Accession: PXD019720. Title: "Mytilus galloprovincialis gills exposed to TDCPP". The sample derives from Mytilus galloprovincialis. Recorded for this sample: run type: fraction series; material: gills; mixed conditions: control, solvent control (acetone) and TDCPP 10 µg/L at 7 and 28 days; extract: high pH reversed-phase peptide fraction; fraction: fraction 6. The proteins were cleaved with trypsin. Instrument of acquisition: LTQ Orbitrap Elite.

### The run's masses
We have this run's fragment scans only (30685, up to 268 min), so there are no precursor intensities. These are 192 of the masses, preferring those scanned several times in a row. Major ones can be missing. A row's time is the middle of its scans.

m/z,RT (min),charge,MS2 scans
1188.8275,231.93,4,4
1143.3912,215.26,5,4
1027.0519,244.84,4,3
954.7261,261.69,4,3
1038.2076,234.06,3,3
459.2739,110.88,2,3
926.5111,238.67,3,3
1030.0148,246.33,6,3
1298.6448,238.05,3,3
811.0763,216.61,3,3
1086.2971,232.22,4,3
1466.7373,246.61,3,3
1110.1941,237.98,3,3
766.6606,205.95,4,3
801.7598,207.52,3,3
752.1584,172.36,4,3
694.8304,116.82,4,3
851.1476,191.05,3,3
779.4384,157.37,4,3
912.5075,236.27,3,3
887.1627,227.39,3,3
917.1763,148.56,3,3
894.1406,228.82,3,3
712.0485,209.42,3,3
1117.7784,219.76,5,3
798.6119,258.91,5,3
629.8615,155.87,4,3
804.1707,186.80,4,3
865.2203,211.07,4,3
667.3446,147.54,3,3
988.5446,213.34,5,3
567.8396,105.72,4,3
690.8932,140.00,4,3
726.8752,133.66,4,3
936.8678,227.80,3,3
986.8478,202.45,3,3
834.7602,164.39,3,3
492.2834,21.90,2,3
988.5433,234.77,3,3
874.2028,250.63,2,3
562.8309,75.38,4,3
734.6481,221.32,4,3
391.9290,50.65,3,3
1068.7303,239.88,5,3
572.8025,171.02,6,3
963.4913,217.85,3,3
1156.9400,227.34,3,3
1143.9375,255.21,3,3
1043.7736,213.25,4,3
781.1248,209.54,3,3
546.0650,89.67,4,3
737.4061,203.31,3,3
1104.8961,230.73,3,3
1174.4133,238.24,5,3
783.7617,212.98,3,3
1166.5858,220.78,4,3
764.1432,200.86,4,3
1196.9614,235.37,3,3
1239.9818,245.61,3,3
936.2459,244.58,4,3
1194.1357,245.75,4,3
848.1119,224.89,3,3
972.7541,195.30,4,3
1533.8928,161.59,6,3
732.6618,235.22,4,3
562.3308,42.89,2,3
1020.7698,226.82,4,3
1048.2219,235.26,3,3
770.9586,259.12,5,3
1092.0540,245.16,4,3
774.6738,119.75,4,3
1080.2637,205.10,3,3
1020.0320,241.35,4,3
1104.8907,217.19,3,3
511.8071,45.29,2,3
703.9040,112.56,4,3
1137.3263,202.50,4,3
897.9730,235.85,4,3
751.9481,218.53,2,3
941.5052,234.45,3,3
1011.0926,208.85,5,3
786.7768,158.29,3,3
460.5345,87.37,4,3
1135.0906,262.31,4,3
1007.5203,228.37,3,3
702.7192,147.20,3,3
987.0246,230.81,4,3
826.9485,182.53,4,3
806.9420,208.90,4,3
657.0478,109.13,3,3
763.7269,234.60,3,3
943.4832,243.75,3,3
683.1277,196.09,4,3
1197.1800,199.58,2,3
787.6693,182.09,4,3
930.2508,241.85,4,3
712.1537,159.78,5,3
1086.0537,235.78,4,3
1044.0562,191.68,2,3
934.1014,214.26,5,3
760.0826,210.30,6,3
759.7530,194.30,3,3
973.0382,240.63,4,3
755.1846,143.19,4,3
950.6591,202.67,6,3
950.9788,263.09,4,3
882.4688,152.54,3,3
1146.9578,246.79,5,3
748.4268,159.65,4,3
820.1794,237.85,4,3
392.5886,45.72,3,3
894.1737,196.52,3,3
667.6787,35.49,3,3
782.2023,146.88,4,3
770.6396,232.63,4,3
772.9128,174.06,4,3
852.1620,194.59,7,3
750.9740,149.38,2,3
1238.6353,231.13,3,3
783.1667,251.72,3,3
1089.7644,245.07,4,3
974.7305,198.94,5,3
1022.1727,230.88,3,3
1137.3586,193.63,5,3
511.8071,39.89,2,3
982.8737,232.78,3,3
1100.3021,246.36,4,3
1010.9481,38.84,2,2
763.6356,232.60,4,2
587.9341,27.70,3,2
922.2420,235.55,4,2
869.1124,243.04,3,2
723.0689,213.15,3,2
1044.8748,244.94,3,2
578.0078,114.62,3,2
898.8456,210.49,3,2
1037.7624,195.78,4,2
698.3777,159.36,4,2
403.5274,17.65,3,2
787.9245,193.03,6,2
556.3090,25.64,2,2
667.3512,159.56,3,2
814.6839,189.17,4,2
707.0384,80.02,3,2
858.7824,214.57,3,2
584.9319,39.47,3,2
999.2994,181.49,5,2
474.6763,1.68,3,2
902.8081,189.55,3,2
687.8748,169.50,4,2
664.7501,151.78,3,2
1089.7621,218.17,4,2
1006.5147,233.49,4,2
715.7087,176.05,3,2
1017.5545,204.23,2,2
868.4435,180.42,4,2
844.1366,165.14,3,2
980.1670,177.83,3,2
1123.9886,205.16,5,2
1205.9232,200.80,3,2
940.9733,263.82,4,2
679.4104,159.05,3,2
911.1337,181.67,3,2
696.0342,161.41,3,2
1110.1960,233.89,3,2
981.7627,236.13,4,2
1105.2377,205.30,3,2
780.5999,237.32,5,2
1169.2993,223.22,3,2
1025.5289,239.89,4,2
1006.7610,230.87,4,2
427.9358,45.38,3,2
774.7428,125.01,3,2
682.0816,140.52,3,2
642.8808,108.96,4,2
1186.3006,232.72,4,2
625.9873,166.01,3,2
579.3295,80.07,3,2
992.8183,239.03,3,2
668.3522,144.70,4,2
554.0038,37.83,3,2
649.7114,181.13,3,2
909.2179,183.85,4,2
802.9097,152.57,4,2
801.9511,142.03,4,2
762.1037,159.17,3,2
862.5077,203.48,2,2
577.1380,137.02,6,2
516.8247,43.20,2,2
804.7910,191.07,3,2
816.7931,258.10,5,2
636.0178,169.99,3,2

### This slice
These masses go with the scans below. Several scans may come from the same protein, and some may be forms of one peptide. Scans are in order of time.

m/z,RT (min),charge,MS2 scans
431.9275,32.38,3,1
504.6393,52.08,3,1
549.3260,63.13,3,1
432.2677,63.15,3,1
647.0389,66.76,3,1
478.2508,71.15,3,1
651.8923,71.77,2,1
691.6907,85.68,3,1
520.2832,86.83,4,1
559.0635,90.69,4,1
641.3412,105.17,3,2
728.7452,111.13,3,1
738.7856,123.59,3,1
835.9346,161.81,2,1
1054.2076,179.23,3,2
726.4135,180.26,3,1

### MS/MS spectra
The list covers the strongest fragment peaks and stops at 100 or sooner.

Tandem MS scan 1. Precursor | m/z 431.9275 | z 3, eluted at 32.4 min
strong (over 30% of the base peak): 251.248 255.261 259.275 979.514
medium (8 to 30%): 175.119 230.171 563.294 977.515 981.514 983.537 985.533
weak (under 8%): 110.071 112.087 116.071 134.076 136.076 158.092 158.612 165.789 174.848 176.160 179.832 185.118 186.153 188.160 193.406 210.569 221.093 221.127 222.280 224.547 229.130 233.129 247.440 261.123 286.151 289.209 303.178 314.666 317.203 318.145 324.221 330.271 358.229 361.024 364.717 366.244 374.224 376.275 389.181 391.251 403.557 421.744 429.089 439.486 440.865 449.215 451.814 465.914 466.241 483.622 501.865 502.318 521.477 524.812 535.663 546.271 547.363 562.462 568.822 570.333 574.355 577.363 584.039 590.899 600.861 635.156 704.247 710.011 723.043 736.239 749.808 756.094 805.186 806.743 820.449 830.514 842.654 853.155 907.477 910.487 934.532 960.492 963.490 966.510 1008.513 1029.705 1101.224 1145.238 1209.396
Fragment matches: y1 +R 175.119; y3 +GA 303.178; y4 +Y 466.241; y5 +P 563.294; b1 +(+229.16)-S 317.203; b2 +G 374.224; b3 2+ +K(+229.16) 366.244; b6 2+ +PYG 524.812; y1-NH3 158.092; y2-NH3 229.130; y3-NH3 286.151; y4-NH3 449.215; y5-NH3 546.271; a1 289.209; R-NH3 immonium 112.087; Y immonium 136.076; intact tag 230.171
Interpretation: (+229.16)-SGK(+229.16)PYGAR - high
Source protein: fructose-bisphosphatase (MGAL_10B059174, A0A8B6FY69)

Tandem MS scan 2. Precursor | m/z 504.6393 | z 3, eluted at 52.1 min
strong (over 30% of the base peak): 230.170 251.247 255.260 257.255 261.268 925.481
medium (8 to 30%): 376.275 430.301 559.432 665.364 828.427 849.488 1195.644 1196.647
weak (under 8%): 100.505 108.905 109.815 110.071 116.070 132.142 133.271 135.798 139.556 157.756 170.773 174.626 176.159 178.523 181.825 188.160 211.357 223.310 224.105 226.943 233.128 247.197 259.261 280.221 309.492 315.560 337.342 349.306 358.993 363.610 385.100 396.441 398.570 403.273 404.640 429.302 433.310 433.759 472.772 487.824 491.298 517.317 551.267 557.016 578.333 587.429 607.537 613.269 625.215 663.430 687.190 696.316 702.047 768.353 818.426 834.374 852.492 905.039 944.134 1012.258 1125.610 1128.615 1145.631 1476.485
Fragment matches: y1 +K(+229.16) 376.275; y2 +D 491.298; y3 +S 578.333; y4 +S 665.364; y5 +Y 828.427; y6 +P 925.481; b1 +(+229.16)-K(+229.16) 587.429; a1 559.432; intact tag 230.170
Interpretation: (+229.16)-K(+229.16)PYSSDK(+229.16) - high
Source protein: Advillin (MGAL_10B091153, A0A8B6C281)

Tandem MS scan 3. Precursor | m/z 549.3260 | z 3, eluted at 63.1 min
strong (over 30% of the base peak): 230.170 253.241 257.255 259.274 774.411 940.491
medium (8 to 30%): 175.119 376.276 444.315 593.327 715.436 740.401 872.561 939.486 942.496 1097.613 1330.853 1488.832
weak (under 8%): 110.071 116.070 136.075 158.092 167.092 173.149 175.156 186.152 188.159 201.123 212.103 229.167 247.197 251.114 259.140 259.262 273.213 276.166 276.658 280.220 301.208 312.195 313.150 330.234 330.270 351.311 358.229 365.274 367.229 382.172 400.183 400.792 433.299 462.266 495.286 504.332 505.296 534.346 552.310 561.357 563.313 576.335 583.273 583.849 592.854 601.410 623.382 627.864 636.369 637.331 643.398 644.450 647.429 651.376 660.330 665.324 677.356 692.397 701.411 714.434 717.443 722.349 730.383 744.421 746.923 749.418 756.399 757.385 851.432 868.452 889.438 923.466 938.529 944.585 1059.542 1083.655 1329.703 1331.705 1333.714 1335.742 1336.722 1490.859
Fragment matches: y1 +R 175.119; y2 +T 276.166; y4 +SV 462.266; y5 +T 563.313; y6 +N 677.356; y7 +P 774.411; y8 +D 889.438; y10 +GL 1059.542; b2 +(+229.16)-K(+229.16)G 644.450; b4 +LD 872.561; b6 +PN 1083.655; b7 2+ +T 592.854; b8 2+ +S 636.369; y1-NH3 158.092; y2-NH3 259.140; y6-NH3 660.330; y7-H2O 756.399; y7-NH3 757.385; b7-H2O 2+ 583.849; b8-NH3 2+ 627.864; int. PNT 313.150; int. PNTS 400.183; intact tag 230.170
Interpretation: (+229.16)-K(+229.16)GLDPNTSVTR - very high
Source protein: Advillin (MGAL_10B091153, A0A8B6C281)

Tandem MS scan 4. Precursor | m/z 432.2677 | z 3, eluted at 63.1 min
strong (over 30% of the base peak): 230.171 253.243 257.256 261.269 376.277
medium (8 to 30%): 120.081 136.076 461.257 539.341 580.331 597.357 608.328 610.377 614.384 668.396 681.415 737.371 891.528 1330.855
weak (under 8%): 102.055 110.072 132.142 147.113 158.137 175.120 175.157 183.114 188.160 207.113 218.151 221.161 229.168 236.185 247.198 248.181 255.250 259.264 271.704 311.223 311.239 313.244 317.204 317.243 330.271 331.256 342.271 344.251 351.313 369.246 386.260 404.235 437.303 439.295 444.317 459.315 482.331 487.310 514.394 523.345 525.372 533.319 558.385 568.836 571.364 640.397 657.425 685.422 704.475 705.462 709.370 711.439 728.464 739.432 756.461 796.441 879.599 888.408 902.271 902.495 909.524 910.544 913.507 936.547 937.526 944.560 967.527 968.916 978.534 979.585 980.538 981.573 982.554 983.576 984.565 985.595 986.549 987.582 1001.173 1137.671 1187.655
Fragment matches: y1 +K(+229.16) 376.277; y2 +Y 539.341; y3 +A 610.377; y4 +A 681.415; y5 +D 796.441; y6 +L 909.524; b3 +(+229.16)-RLD 614.384; b4 +A 685.422; b5 +A 756.461; b2-NH3 482.331; b3-NH3 597.357; b4-NH3 668.396; b5-NH3 739.432; b6-NH3 902.495; a4 657.425; a5 728.464; Y immonium 136.076; intact tag 230.171
Interpretation: (+229.16)-RLDAAYK(+229.16) - very high
Source protein: YTH domain-containing family protein (MGAL_10B069237, A0A8B6H3F8)

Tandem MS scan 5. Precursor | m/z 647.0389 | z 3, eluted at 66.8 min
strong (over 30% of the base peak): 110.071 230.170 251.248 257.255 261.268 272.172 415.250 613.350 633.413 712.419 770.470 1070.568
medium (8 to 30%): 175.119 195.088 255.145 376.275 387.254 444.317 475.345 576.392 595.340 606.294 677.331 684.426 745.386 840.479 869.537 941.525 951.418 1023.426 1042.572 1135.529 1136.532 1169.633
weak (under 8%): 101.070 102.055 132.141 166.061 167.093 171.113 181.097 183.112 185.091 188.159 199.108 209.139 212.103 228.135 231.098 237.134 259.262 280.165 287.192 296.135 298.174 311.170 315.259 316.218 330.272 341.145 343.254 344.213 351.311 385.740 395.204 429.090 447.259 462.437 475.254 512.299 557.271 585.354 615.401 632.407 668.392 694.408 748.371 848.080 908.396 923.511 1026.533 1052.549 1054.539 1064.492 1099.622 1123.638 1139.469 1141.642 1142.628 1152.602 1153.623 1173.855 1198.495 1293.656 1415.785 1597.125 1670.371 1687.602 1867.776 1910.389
Fragment matches: y1 +K(+229.16) 376.275; y2 +V 475.345; y3 +T 576.392; y4 +G 633.413; y5 +H 770.470; y5 2+ 385.740; y6 +V 869.537; y8 +TE 1099.622; b1 +(+229.16)-G 287.192; b2 +Q 415.250; b3 +P 512.299; b4 +T 613.350; b5 +V 712.419; b6 +Q 840.479; b7 +T 941.525; b8 +E 1070.568; b9 +V 1169.633; y4-H2O 615.401; b4-H2O 595.340; b5-H2O 694.408; b7-H2O 923.511; b8-H2O 1052.549; b9-NH3 1152.602; a2 387.254; a4 585.354; a5 684.426; a8 1042.572; a9 1141.642; int. HG-CO 167.093; int. PT-CO 171.113; int. PT-H2O 181.097; int. HG 195.088; int. PT 199.108; int. VH-CO 209.139; int. VQ 228.135; int. TE 231.098; int. VH 237.134; int. PTV-H2O 280.165; int. HGT 296.135; int. PTV 298.174; int. VHGT 395.204; Q immonium 101.070; E immonium 102.055; H immonium 110.071; intact tag 230.170
Interpretation: (+229.16)-GQPTVQTEVHGTVK(+229.16) - very high
Source protein: Enolase 4 (MGAL_10B090922, A0A8B6H7U9)

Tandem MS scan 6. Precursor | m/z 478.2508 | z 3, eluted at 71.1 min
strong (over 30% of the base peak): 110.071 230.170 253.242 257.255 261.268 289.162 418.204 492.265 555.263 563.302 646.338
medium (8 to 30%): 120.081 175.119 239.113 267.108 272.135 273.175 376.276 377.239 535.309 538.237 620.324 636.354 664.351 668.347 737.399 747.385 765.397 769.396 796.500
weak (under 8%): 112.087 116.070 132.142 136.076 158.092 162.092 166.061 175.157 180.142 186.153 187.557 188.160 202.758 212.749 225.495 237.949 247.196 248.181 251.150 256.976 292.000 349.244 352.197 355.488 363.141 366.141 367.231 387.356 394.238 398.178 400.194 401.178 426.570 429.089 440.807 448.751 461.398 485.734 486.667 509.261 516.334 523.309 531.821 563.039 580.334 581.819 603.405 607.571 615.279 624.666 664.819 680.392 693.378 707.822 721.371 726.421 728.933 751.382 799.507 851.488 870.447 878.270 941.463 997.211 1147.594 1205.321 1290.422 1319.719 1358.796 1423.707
Fragment matches: y1 +R 175.119; y2 +N 289.162; y3 +E 418.204; y4 +H 555.263; y5 +L 668.347; y6 +T 769.396; y7 +T 870.447; b1 +(+229.16)-F 377.239; b2 +D 492.265; b3 +A 563.302; b4 +T 664.351; b5 +T 765.397; y1-NH3 158.092; y2-NH3 272.135; y3-H2O 400.194; y3-NH3 401.178; y4-NH3 538.237; y6-H2O 751.382; b4-H2O 646.338; b5-H2O 747.385; a1 349.244; a3 535.309; a4 636.354; a5 737.399; int. HE-CO 239.113; int. LH 251.150; int. HE 267.108; int. TLH 352.197; H immonium 110.071; R-NH3 immonium 112.087; F immonium 120.081; intact tag 230.170
Interpretation: (+229.16)-FDATTLHENR - very high
Source protein: Advillin (MGAL_10B091153, A0A8B6C281)

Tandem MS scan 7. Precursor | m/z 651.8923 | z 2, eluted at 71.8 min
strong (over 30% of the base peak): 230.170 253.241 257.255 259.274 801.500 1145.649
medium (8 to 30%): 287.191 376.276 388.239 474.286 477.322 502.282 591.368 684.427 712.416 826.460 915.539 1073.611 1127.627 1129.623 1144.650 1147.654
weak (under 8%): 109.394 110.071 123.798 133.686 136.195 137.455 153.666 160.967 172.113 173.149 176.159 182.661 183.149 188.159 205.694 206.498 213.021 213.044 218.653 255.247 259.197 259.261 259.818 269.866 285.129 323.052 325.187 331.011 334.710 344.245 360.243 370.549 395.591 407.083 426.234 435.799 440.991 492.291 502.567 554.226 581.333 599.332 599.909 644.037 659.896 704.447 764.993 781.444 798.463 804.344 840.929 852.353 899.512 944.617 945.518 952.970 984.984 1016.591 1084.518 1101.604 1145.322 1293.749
Fragment matches: y1 +K(+229.16) 376.276; y2 +T 477.322; y3 +N 591.368; y4 +L 704.447; y5 +P 801.500; y6 +N 915.539; y7 +T 1016.591; b1 +(+229.16)-G 287.191; b2 +T 388.239; b3 +N 502.282; b4 +P 599.332; b5 +L 712.416; b6 +N 826.460; a1 259.197; a2 360.243; a3 474.286; a5 684.427; a6 798.463; int. NPL 325.187; int. TNPL 426.234; intact tag 230.170
Interpretation: (+229.16)-GTNPLNTK(+229.16) - very high
Source protein: Advillin (MGAL_10B091153, A0A8B6C281)

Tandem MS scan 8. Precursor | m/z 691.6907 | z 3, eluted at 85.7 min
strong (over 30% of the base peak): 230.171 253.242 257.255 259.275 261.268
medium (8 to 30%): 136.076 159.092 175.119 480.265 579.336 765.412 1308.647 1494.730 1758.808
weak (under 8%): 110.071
Fragment matches: y1 +R 175.119; y9 1308.647; y10 +W 1494.730; b2 +(+229.16)-YS 480.265; b3 +V 579.336; b4 +W 765.412; Y immonium 136.076; W immonium 159.092; intact tag 230.171
Interpretation: (+229.16)-YSVWC(+57.02)STEQGNK(+229.16)R - high
Source protein: YTH domain-containing family protein (MGAL_10B069237, A0A8B6H3F8)

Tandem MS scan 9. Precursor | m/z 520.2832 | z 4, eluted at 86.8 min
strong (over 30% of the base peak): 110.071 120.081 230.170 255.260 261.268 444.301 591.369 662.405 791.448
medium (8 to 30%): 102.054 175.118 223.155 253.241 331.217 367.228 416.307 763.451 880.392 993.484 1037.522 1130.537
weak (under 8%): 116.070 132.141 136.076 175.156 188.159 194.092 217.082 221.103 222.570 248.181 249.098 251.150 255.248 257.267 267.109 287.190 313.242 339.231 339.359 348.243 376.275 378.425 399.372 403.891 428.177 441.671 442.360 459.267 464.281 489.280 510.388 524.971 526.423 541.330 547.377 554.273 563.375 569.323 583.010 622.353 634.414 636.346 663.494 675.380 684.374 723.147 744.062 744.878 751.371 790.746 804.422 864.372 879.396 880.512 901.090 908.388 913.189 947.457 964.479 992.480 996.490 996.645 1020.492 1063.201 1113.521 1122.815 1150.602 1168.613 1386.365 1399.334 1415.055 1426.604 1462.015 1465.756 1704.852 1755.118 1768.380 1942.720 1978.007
Fragment matches: y1 +R 175.118; y6 1037.522; y7 +L 1150.602; b1 +(+229.16)-T 331.217; b2 +I 444.301; b3 +F 591.369; b4 +A 662.405; b5 +E 791.448; y3-NH3 675.380; y4-NH3 804.422; y6-NH3 1020.492; a2 416.307; a3 563.375; a4 634.414; a5 763.451; int. SE 217.082; int. HL-CO 223.155; int. EH-H2O 249.098; int. HL 251.150; int. EH 267.109; E immonium 102.054; H immonium 110.071; F immonium 120.081; intact tag 230.170
Interpretation: (+229.16)-TIFAEHLSEEC(+57.02)K(+229.16)R - very high
Source protein: Large subunit ribosomal protein L3e (MGAL_10B086701, A0A8B6D622)

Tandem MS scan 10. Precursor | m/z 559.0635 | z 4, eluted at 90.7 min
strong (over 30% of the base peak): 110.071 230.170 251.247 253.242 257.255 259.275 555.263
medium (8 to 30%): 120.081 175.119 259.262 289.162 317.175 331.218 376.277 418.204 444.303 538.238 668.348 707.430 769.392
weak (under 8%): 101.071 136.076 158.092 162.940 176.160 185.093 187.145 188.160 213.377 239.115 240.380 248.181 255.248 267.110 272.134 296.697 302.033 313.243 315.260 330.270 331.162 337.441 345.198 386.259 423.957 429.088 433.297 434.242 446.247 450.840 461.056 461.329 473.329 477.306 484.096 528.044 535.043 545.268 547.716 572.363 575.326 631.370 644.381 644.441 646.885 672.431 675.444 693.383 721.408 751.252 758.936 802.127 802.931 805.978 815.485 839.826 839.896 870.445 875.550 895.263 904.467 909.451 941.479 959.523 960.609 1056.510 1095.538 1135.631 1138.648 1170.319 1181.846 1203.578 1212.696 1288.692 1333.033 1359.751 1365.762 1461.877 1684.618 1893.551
Against scan 6, the neutral mass is about 800.49 Da heavier. Shared peaks include scan 6's y1, y2, y3, y4, y5, y6 and y7.
Fragment matches: y1 +R 175.119; y2 +N 289.162; y3 +E 418.204; y4 +H 555.263; y5 +L 668.348; y6 +T 769.392; y7 +T 870.445; y8 +A 941.479; y9 +D 1056.510; y10 +F 1203.578; b1 +(+229.16)-T 331.218; b2 +I 444.303; b3 +Q 572.363; b7 2+ 646.885; y1-NH3 158.092; y2-NH3 272.134; y4-NH3 538.238; int. TK(+229.16)FD 721.408; Q immonium 101.071; H immonium 110.071; F immonium 120.081; intact tag 230.170
Interpretation: (+229.16)-TIQTK(+229.16)FDATTLHENR - very high
Source protein: Advillin (MGAL_10B091153, A0A8B6C281)

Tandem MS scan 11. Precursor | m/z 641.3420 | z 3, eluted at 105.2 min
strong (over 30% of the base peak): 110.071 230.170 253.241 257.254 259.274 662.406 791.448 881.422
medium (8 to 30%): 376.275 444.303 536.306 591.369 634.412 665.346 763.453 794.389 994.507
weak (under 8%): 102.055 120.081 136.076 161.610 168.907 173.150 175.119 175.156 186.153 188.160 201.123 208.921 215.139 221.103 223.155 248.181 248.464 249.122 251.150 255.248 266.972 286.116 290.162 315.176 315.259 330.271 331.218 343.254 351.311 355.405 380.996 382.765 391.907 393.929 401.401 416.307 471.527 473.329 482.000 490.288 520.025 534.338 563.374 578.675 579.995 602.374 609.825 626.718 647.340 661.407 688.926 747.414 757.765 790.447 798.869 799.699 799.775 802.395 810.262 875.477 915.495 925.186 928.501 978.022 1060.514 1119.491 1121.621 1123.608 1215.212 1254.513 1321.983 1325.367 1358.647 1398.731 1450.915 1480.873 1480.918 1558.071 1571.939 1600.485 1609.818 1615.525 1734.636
Compared with scan 9, this peptide measures about 156.10 Da lighter. The peaks in common include that scan's b1, b2, b3, b4 and b5. Shifted by that mass: scan 9's y6 to 881.422 (y5 here), y7 to 994.507 (y6 here).
Fragment matches: y1 +K(+229.16) 376.275; y2 +C(+57.02) 536.306; y3 +E 665.346; y4 +E 794.389; y5 +S 881.422; y6 +L 994.507; b1 +(+229.16)-T 331.218; b2 +I 444.303; b3 +F 591.369; b4 +A 662.406; b5 +E 791.448; b6 +H 928.501; y3-H2O 647.340; a2 416.307; a3 563.374; a4 634.412; a5 763.453; int. LS 201.123; int. HL-CO 223.155; int. HL 251.150; E immonium 102.055; H immonium 110.071; F immonium 120.081; intact tag 230.170
Interpretation: (+229.16)-TIFAEHLSEEC(+57.02)K(+229.16) - very high
Source protein: Large subunit ribosomal protein L3e (MGAL_10B086701, A0A8B6D622)

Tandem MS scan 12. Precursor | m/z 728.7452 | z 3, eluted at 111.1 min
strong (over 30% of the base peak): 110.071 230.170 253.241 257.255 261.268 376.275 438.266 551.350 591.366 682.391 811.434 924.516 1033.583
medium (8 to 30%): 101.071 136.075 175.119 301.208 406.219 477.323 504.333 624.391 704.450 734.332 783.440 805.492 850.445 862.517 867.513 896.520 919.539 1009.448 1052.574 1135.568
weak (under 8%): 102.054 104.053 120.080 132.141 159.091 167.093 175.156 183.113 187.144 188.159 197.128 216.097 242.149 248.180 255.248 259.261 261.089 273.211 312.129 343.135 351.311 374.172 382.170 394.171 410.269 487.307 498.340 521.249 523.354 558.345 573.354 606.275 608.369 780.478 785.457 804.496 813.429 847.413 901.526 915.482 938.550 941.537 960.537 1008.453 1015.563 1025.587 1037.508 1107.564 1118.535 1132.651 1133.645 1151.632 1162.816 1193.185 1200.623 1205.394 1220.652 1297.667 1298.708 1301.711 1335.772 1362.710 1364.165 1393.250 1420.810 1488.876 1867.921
Fragment matches: y1 +K(+229.16) 376.275; y2 +Q 504.333; y3 +S 591.366; y4 +I 704.450; y5 +T 805.492; y6 +G 862.517; y7 +G 919.539; y8 +N 1033.583; y9 +V 1132.651; b1 +(+229.16)-A 301.208; b2 +H 438.266; b3 +I 551.350; b4 +M 682.391; b5 +E 811.434; b5 2+ 406.219; b6 +I 924.516; b7 +Q 1052.574; y2-NH3 487.307; y3-H2O 573.354; y7-H2O 901.526; y8-H2O 1015.563; b11-NH3 1362.710; a1 273.211; a2 410.269; a3 523.354; a5 783.440; a6 896.520; int. SQ 216.097; int. IQ 242.149; int. ME 261.089; int. IME 374.172; Q immonium 101.071; E immonium 102.054; M immonium 104.053; H immonium 110.071; intact tag 230.170
Interpretation: (+229.16)-AHIMEIQVNGGTISQK(+229.16) - very high
Source protein: Large subunit ribosomal protein L3e (MGAL_10B086701, A0A8B6D622)

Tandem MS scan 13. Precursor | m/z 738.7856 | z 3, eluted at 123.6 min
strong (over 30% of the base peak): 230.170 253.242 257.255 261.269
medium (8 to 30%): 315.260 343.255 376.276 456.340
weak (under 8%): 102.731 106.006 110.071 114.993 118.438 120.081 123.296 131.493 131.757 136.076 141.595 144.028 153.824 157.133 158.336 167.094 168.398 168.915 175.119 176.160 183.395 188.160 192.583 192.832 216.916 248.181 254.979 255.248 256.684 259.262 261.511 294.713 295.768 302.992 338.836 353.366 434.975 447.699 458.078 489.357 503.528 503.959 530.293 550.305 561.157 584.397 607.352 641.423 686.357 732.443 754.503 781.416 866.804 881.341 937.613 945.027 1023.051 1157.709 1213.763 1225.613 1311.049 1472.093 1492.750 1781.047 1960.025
Fragment matches: y1 +K(+229.16) 376.276; y2 +L 489.357; y4 +NE 732.443; b1 +(+229.16)-I 343.255; b2 +I 456.340; b3 +Q 584.397; b4 +G 641.423; b5 +L 754.503; a1 315.260; intact tag 230.170
Interpretation: (+229.16)-IIQGLNQEK(+229.16)NELK(+229.16) - high
Source protein: Uncharacterized protein (MGAL_10B010714, A0A8B6CA98)

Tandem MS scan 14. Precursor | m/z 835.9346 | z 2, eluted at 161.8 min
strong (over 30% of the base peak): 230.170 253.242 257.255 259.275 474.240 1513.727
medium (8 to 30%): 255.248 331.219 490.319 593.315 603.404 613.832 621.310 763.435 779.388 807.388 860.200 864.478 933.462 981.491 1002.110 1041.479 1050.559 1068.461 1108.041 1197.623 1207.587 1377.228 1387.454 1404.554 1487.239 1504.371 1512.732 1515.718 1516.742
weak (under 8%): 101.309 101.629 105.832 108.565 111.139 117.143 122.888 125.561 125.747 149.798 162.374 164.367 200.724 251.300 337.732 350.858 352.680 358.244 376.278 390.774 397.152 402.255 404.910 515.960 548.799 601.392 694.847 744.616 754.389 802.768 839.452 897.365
Fragment matches: y1 +K(+229.16) 376.278; y3 +GG 490.319; y4 +L 603.404; y5 +C(+57.02) 763.435; y6 +T 864.478; y7 +W 1050.559; y8 +F 1197.623; b2 +(+229.16)-ED 474.240; b3 +F 621.310; b4 +W 807.388; b6 +TC(+57.02) 1068.461; a1 331.219; a3 593.315; a4 779.388; intact tag 230.170
Interpretation: (+229.16)-EDFWTC(+57.02)LGGK(+229.16) - very high
Source protein: Advillin (MGAL_10B091153, A0A8B6C281)

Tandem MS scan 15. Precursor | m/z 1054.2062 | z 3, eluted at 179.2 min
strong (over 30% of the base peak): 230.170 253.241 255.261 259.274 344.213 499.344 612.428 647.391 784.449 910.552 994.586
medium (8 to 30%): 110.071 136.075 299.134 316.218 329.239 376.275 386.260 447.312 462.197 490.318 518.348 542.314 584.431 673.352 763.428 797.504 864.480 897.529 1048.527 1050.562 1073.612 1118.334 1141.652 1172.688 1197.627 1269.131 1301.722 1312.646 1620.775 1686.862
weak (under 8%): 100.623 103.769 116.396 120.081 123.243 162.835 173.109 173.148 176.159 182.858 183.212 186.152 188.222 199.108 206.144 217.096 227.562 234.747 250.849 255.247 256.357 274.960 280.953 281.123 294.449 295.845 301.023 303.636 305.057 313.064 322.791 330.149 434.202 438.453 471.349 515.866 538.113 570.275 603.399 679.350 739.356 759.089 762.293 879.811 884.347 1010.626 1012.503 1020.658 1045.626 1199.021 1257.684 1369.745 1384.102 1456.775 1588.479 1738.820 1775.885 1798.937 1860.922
Compared with scan 14, the neutral mass is about 1489.74 Da heavier. Shared peaks include scan 14's y1, y3, y4, y5, y6, y7 and y8.
Fragment matches: y1 +K(+229.16) 376.275; y3 +GG 490.318; y4 +L 603.399; y5 +C(+57.02) 763.428; y6 +T 864.480; y7 +W 1050.562; y8 +F 1197.627; y9 +D 1312.646; y11 +K(+229.16)E 1798.937; b1 +(+229.16)-N 344.213; b3 +PT 542.314; b4 +M 673.352; b7 +VFE 1048.527; a1 316.218; F immonium 120.081; intact tag 230.170
Interpretation: (+229.16)-NPTMVFEGQEK(+229.16)EDFWTC(+57.02)LGGK(+229.16) - very high
Source protein: Advillin (MGAL_10B091153, A0A8B6C281)

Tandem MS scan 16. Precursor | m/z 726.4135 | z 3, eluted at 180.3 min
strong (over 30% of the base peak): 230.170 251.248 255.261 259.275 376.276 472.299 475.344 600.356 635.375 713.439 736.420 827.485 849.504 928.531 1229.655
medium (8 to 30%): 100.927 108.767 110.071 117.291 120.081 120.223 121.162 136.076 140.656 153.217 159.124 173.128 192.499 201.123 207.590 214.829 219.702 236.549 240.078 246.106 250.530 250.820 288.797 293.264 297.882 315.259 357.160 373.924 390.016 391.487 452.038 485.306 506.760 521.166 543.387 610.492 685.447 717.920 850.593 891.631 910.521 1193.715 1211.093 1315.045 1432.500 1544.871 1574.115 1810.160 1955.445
Fragment matches: y1 +K(+229.16) 376.276; y2 +V 475.344; y3 +C(+57.02) 635.375; y4 +T 736.420; y5 +L 849.504; b2 +(+229.16)-LE 472.299; b3 +Q 600.356; b4 +L 713.439; b5 +N 827.485; b6 +T 928.531; b9 +VSD 1229.655; b6-H2O 910.521; a1 315.259; a4 685.447; int. TV-CO 173.128; int. TV 201.123; intact tag 230.170
Interpretation: (+229.16)-LEQLNTVSDVLTC(+57.02)VK(+229.16) - very high
Source protein: Enolase 4 (MGAL_10B090922, A0A8B6H7U9)

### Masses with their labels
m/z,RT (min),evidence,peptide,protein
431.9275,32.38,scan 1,(+229.16)-SGK(+229.16)PYGAR,fructose-bisphosphatase (A0A8B6FY69)
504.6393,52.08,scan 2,(+229.16)-K(+229.16)PYSSDK(+229.16),Advillin (A0A8B6C281)
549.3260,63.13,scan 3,(+229.16)-K(+229.16)GLDPNTSVTR,Advillin (A0A8B6C281)
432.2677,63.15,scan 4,(+229.16)-RLDAAYK(+229.16),YTH domain-containing family protein (A0A8B6H3F8)
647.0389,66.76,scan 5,(+229.16)-GQPTVQTEVHGTVK(+229.16),Enolase 4 (A0A8B6H7U9)
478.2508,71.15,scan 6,(+229.16)-FDATTLHENR,Advillin (A0A8B6C281)
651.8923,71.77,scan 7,(+229.16)-GTNPLNTK(+229.16),Advillin (A0A8B6C281)
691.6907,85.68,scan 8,(+229.16)-YSVWC(+57.02)STEQGNK(+229.16)R,YTH domain-containing family protein (A0A8B6H3F8)
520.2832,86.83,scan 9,(+229.16)-TIFAEHLSEEC(+57.02)K(+229.16)R,Large subunit ribosomal protein L3e (A0A8B6D622)
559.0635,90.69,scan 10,(+229.16)-TIQTK(+229.16)FDATTLHENR,Advillin (A0A8B6C281)
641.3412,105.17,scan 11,(+229.16)-TIFAEHLSEEC(+57.02)K(+229.16),Large subunit ribosomal protein L3e (A0A8B6D622)
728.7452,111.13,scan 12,(+229.16)-AHIMEIQVNGGTISQK(+229.16),Large subunit ribosomal protein L3e (A0A8B6D622)
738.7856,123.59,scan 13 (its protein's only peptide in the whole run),(+229.16)-IIQGLNQEK(+229.16)NELK(+229.16),Uncharacterized protein (A0A8B6CA98) (rests on one peptide)
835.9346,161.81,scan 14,(+229.16)-EDFWTC(+57.02)LGGK(+229.16),Advillin (A0A8B6C281)
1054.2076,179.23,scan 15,(+229.16)-NPTMVFEGQEK(+229.16)EDFWTC(+57.02)LGGK(+229.16),Advillin (A0A8B6C281)
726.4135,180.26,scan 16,(+229.16)-LEQLNTVSDVLTC(+57.02)VK(+229.16),Enolase 4 (A0A8B6H7U9)

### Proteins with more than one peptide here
- Scans 2, 3, 6, 7, 10, 14 and 15: 7 peptides of Advillin (MGAL_10B091153, A0A8B6C281). These scans cover residues 330-340, 375-389, 531-538 and 589-616 of its 794 residues.
- Scans 4 and 8: 2 peptides of YTH domain-containing family protein (MGAL_10B069237, A0A8B6H3F8). These scans cover residues 352-370 of its 500 residues.
- Scans 5 and 16: 2 peptides of Enolase 4 (MGAL_10B090922, A0A8B6H7U9). These scans cover residues 75-88 and 497-511 of its 519 residues.
- Scans 9, 11 and 12: 3 peptides of Large subunit ribosomal protein L3e (MGAL_10B086701, A0A8B6D622). These scans cover residues 106-118 and 180-195 of its 405 residues.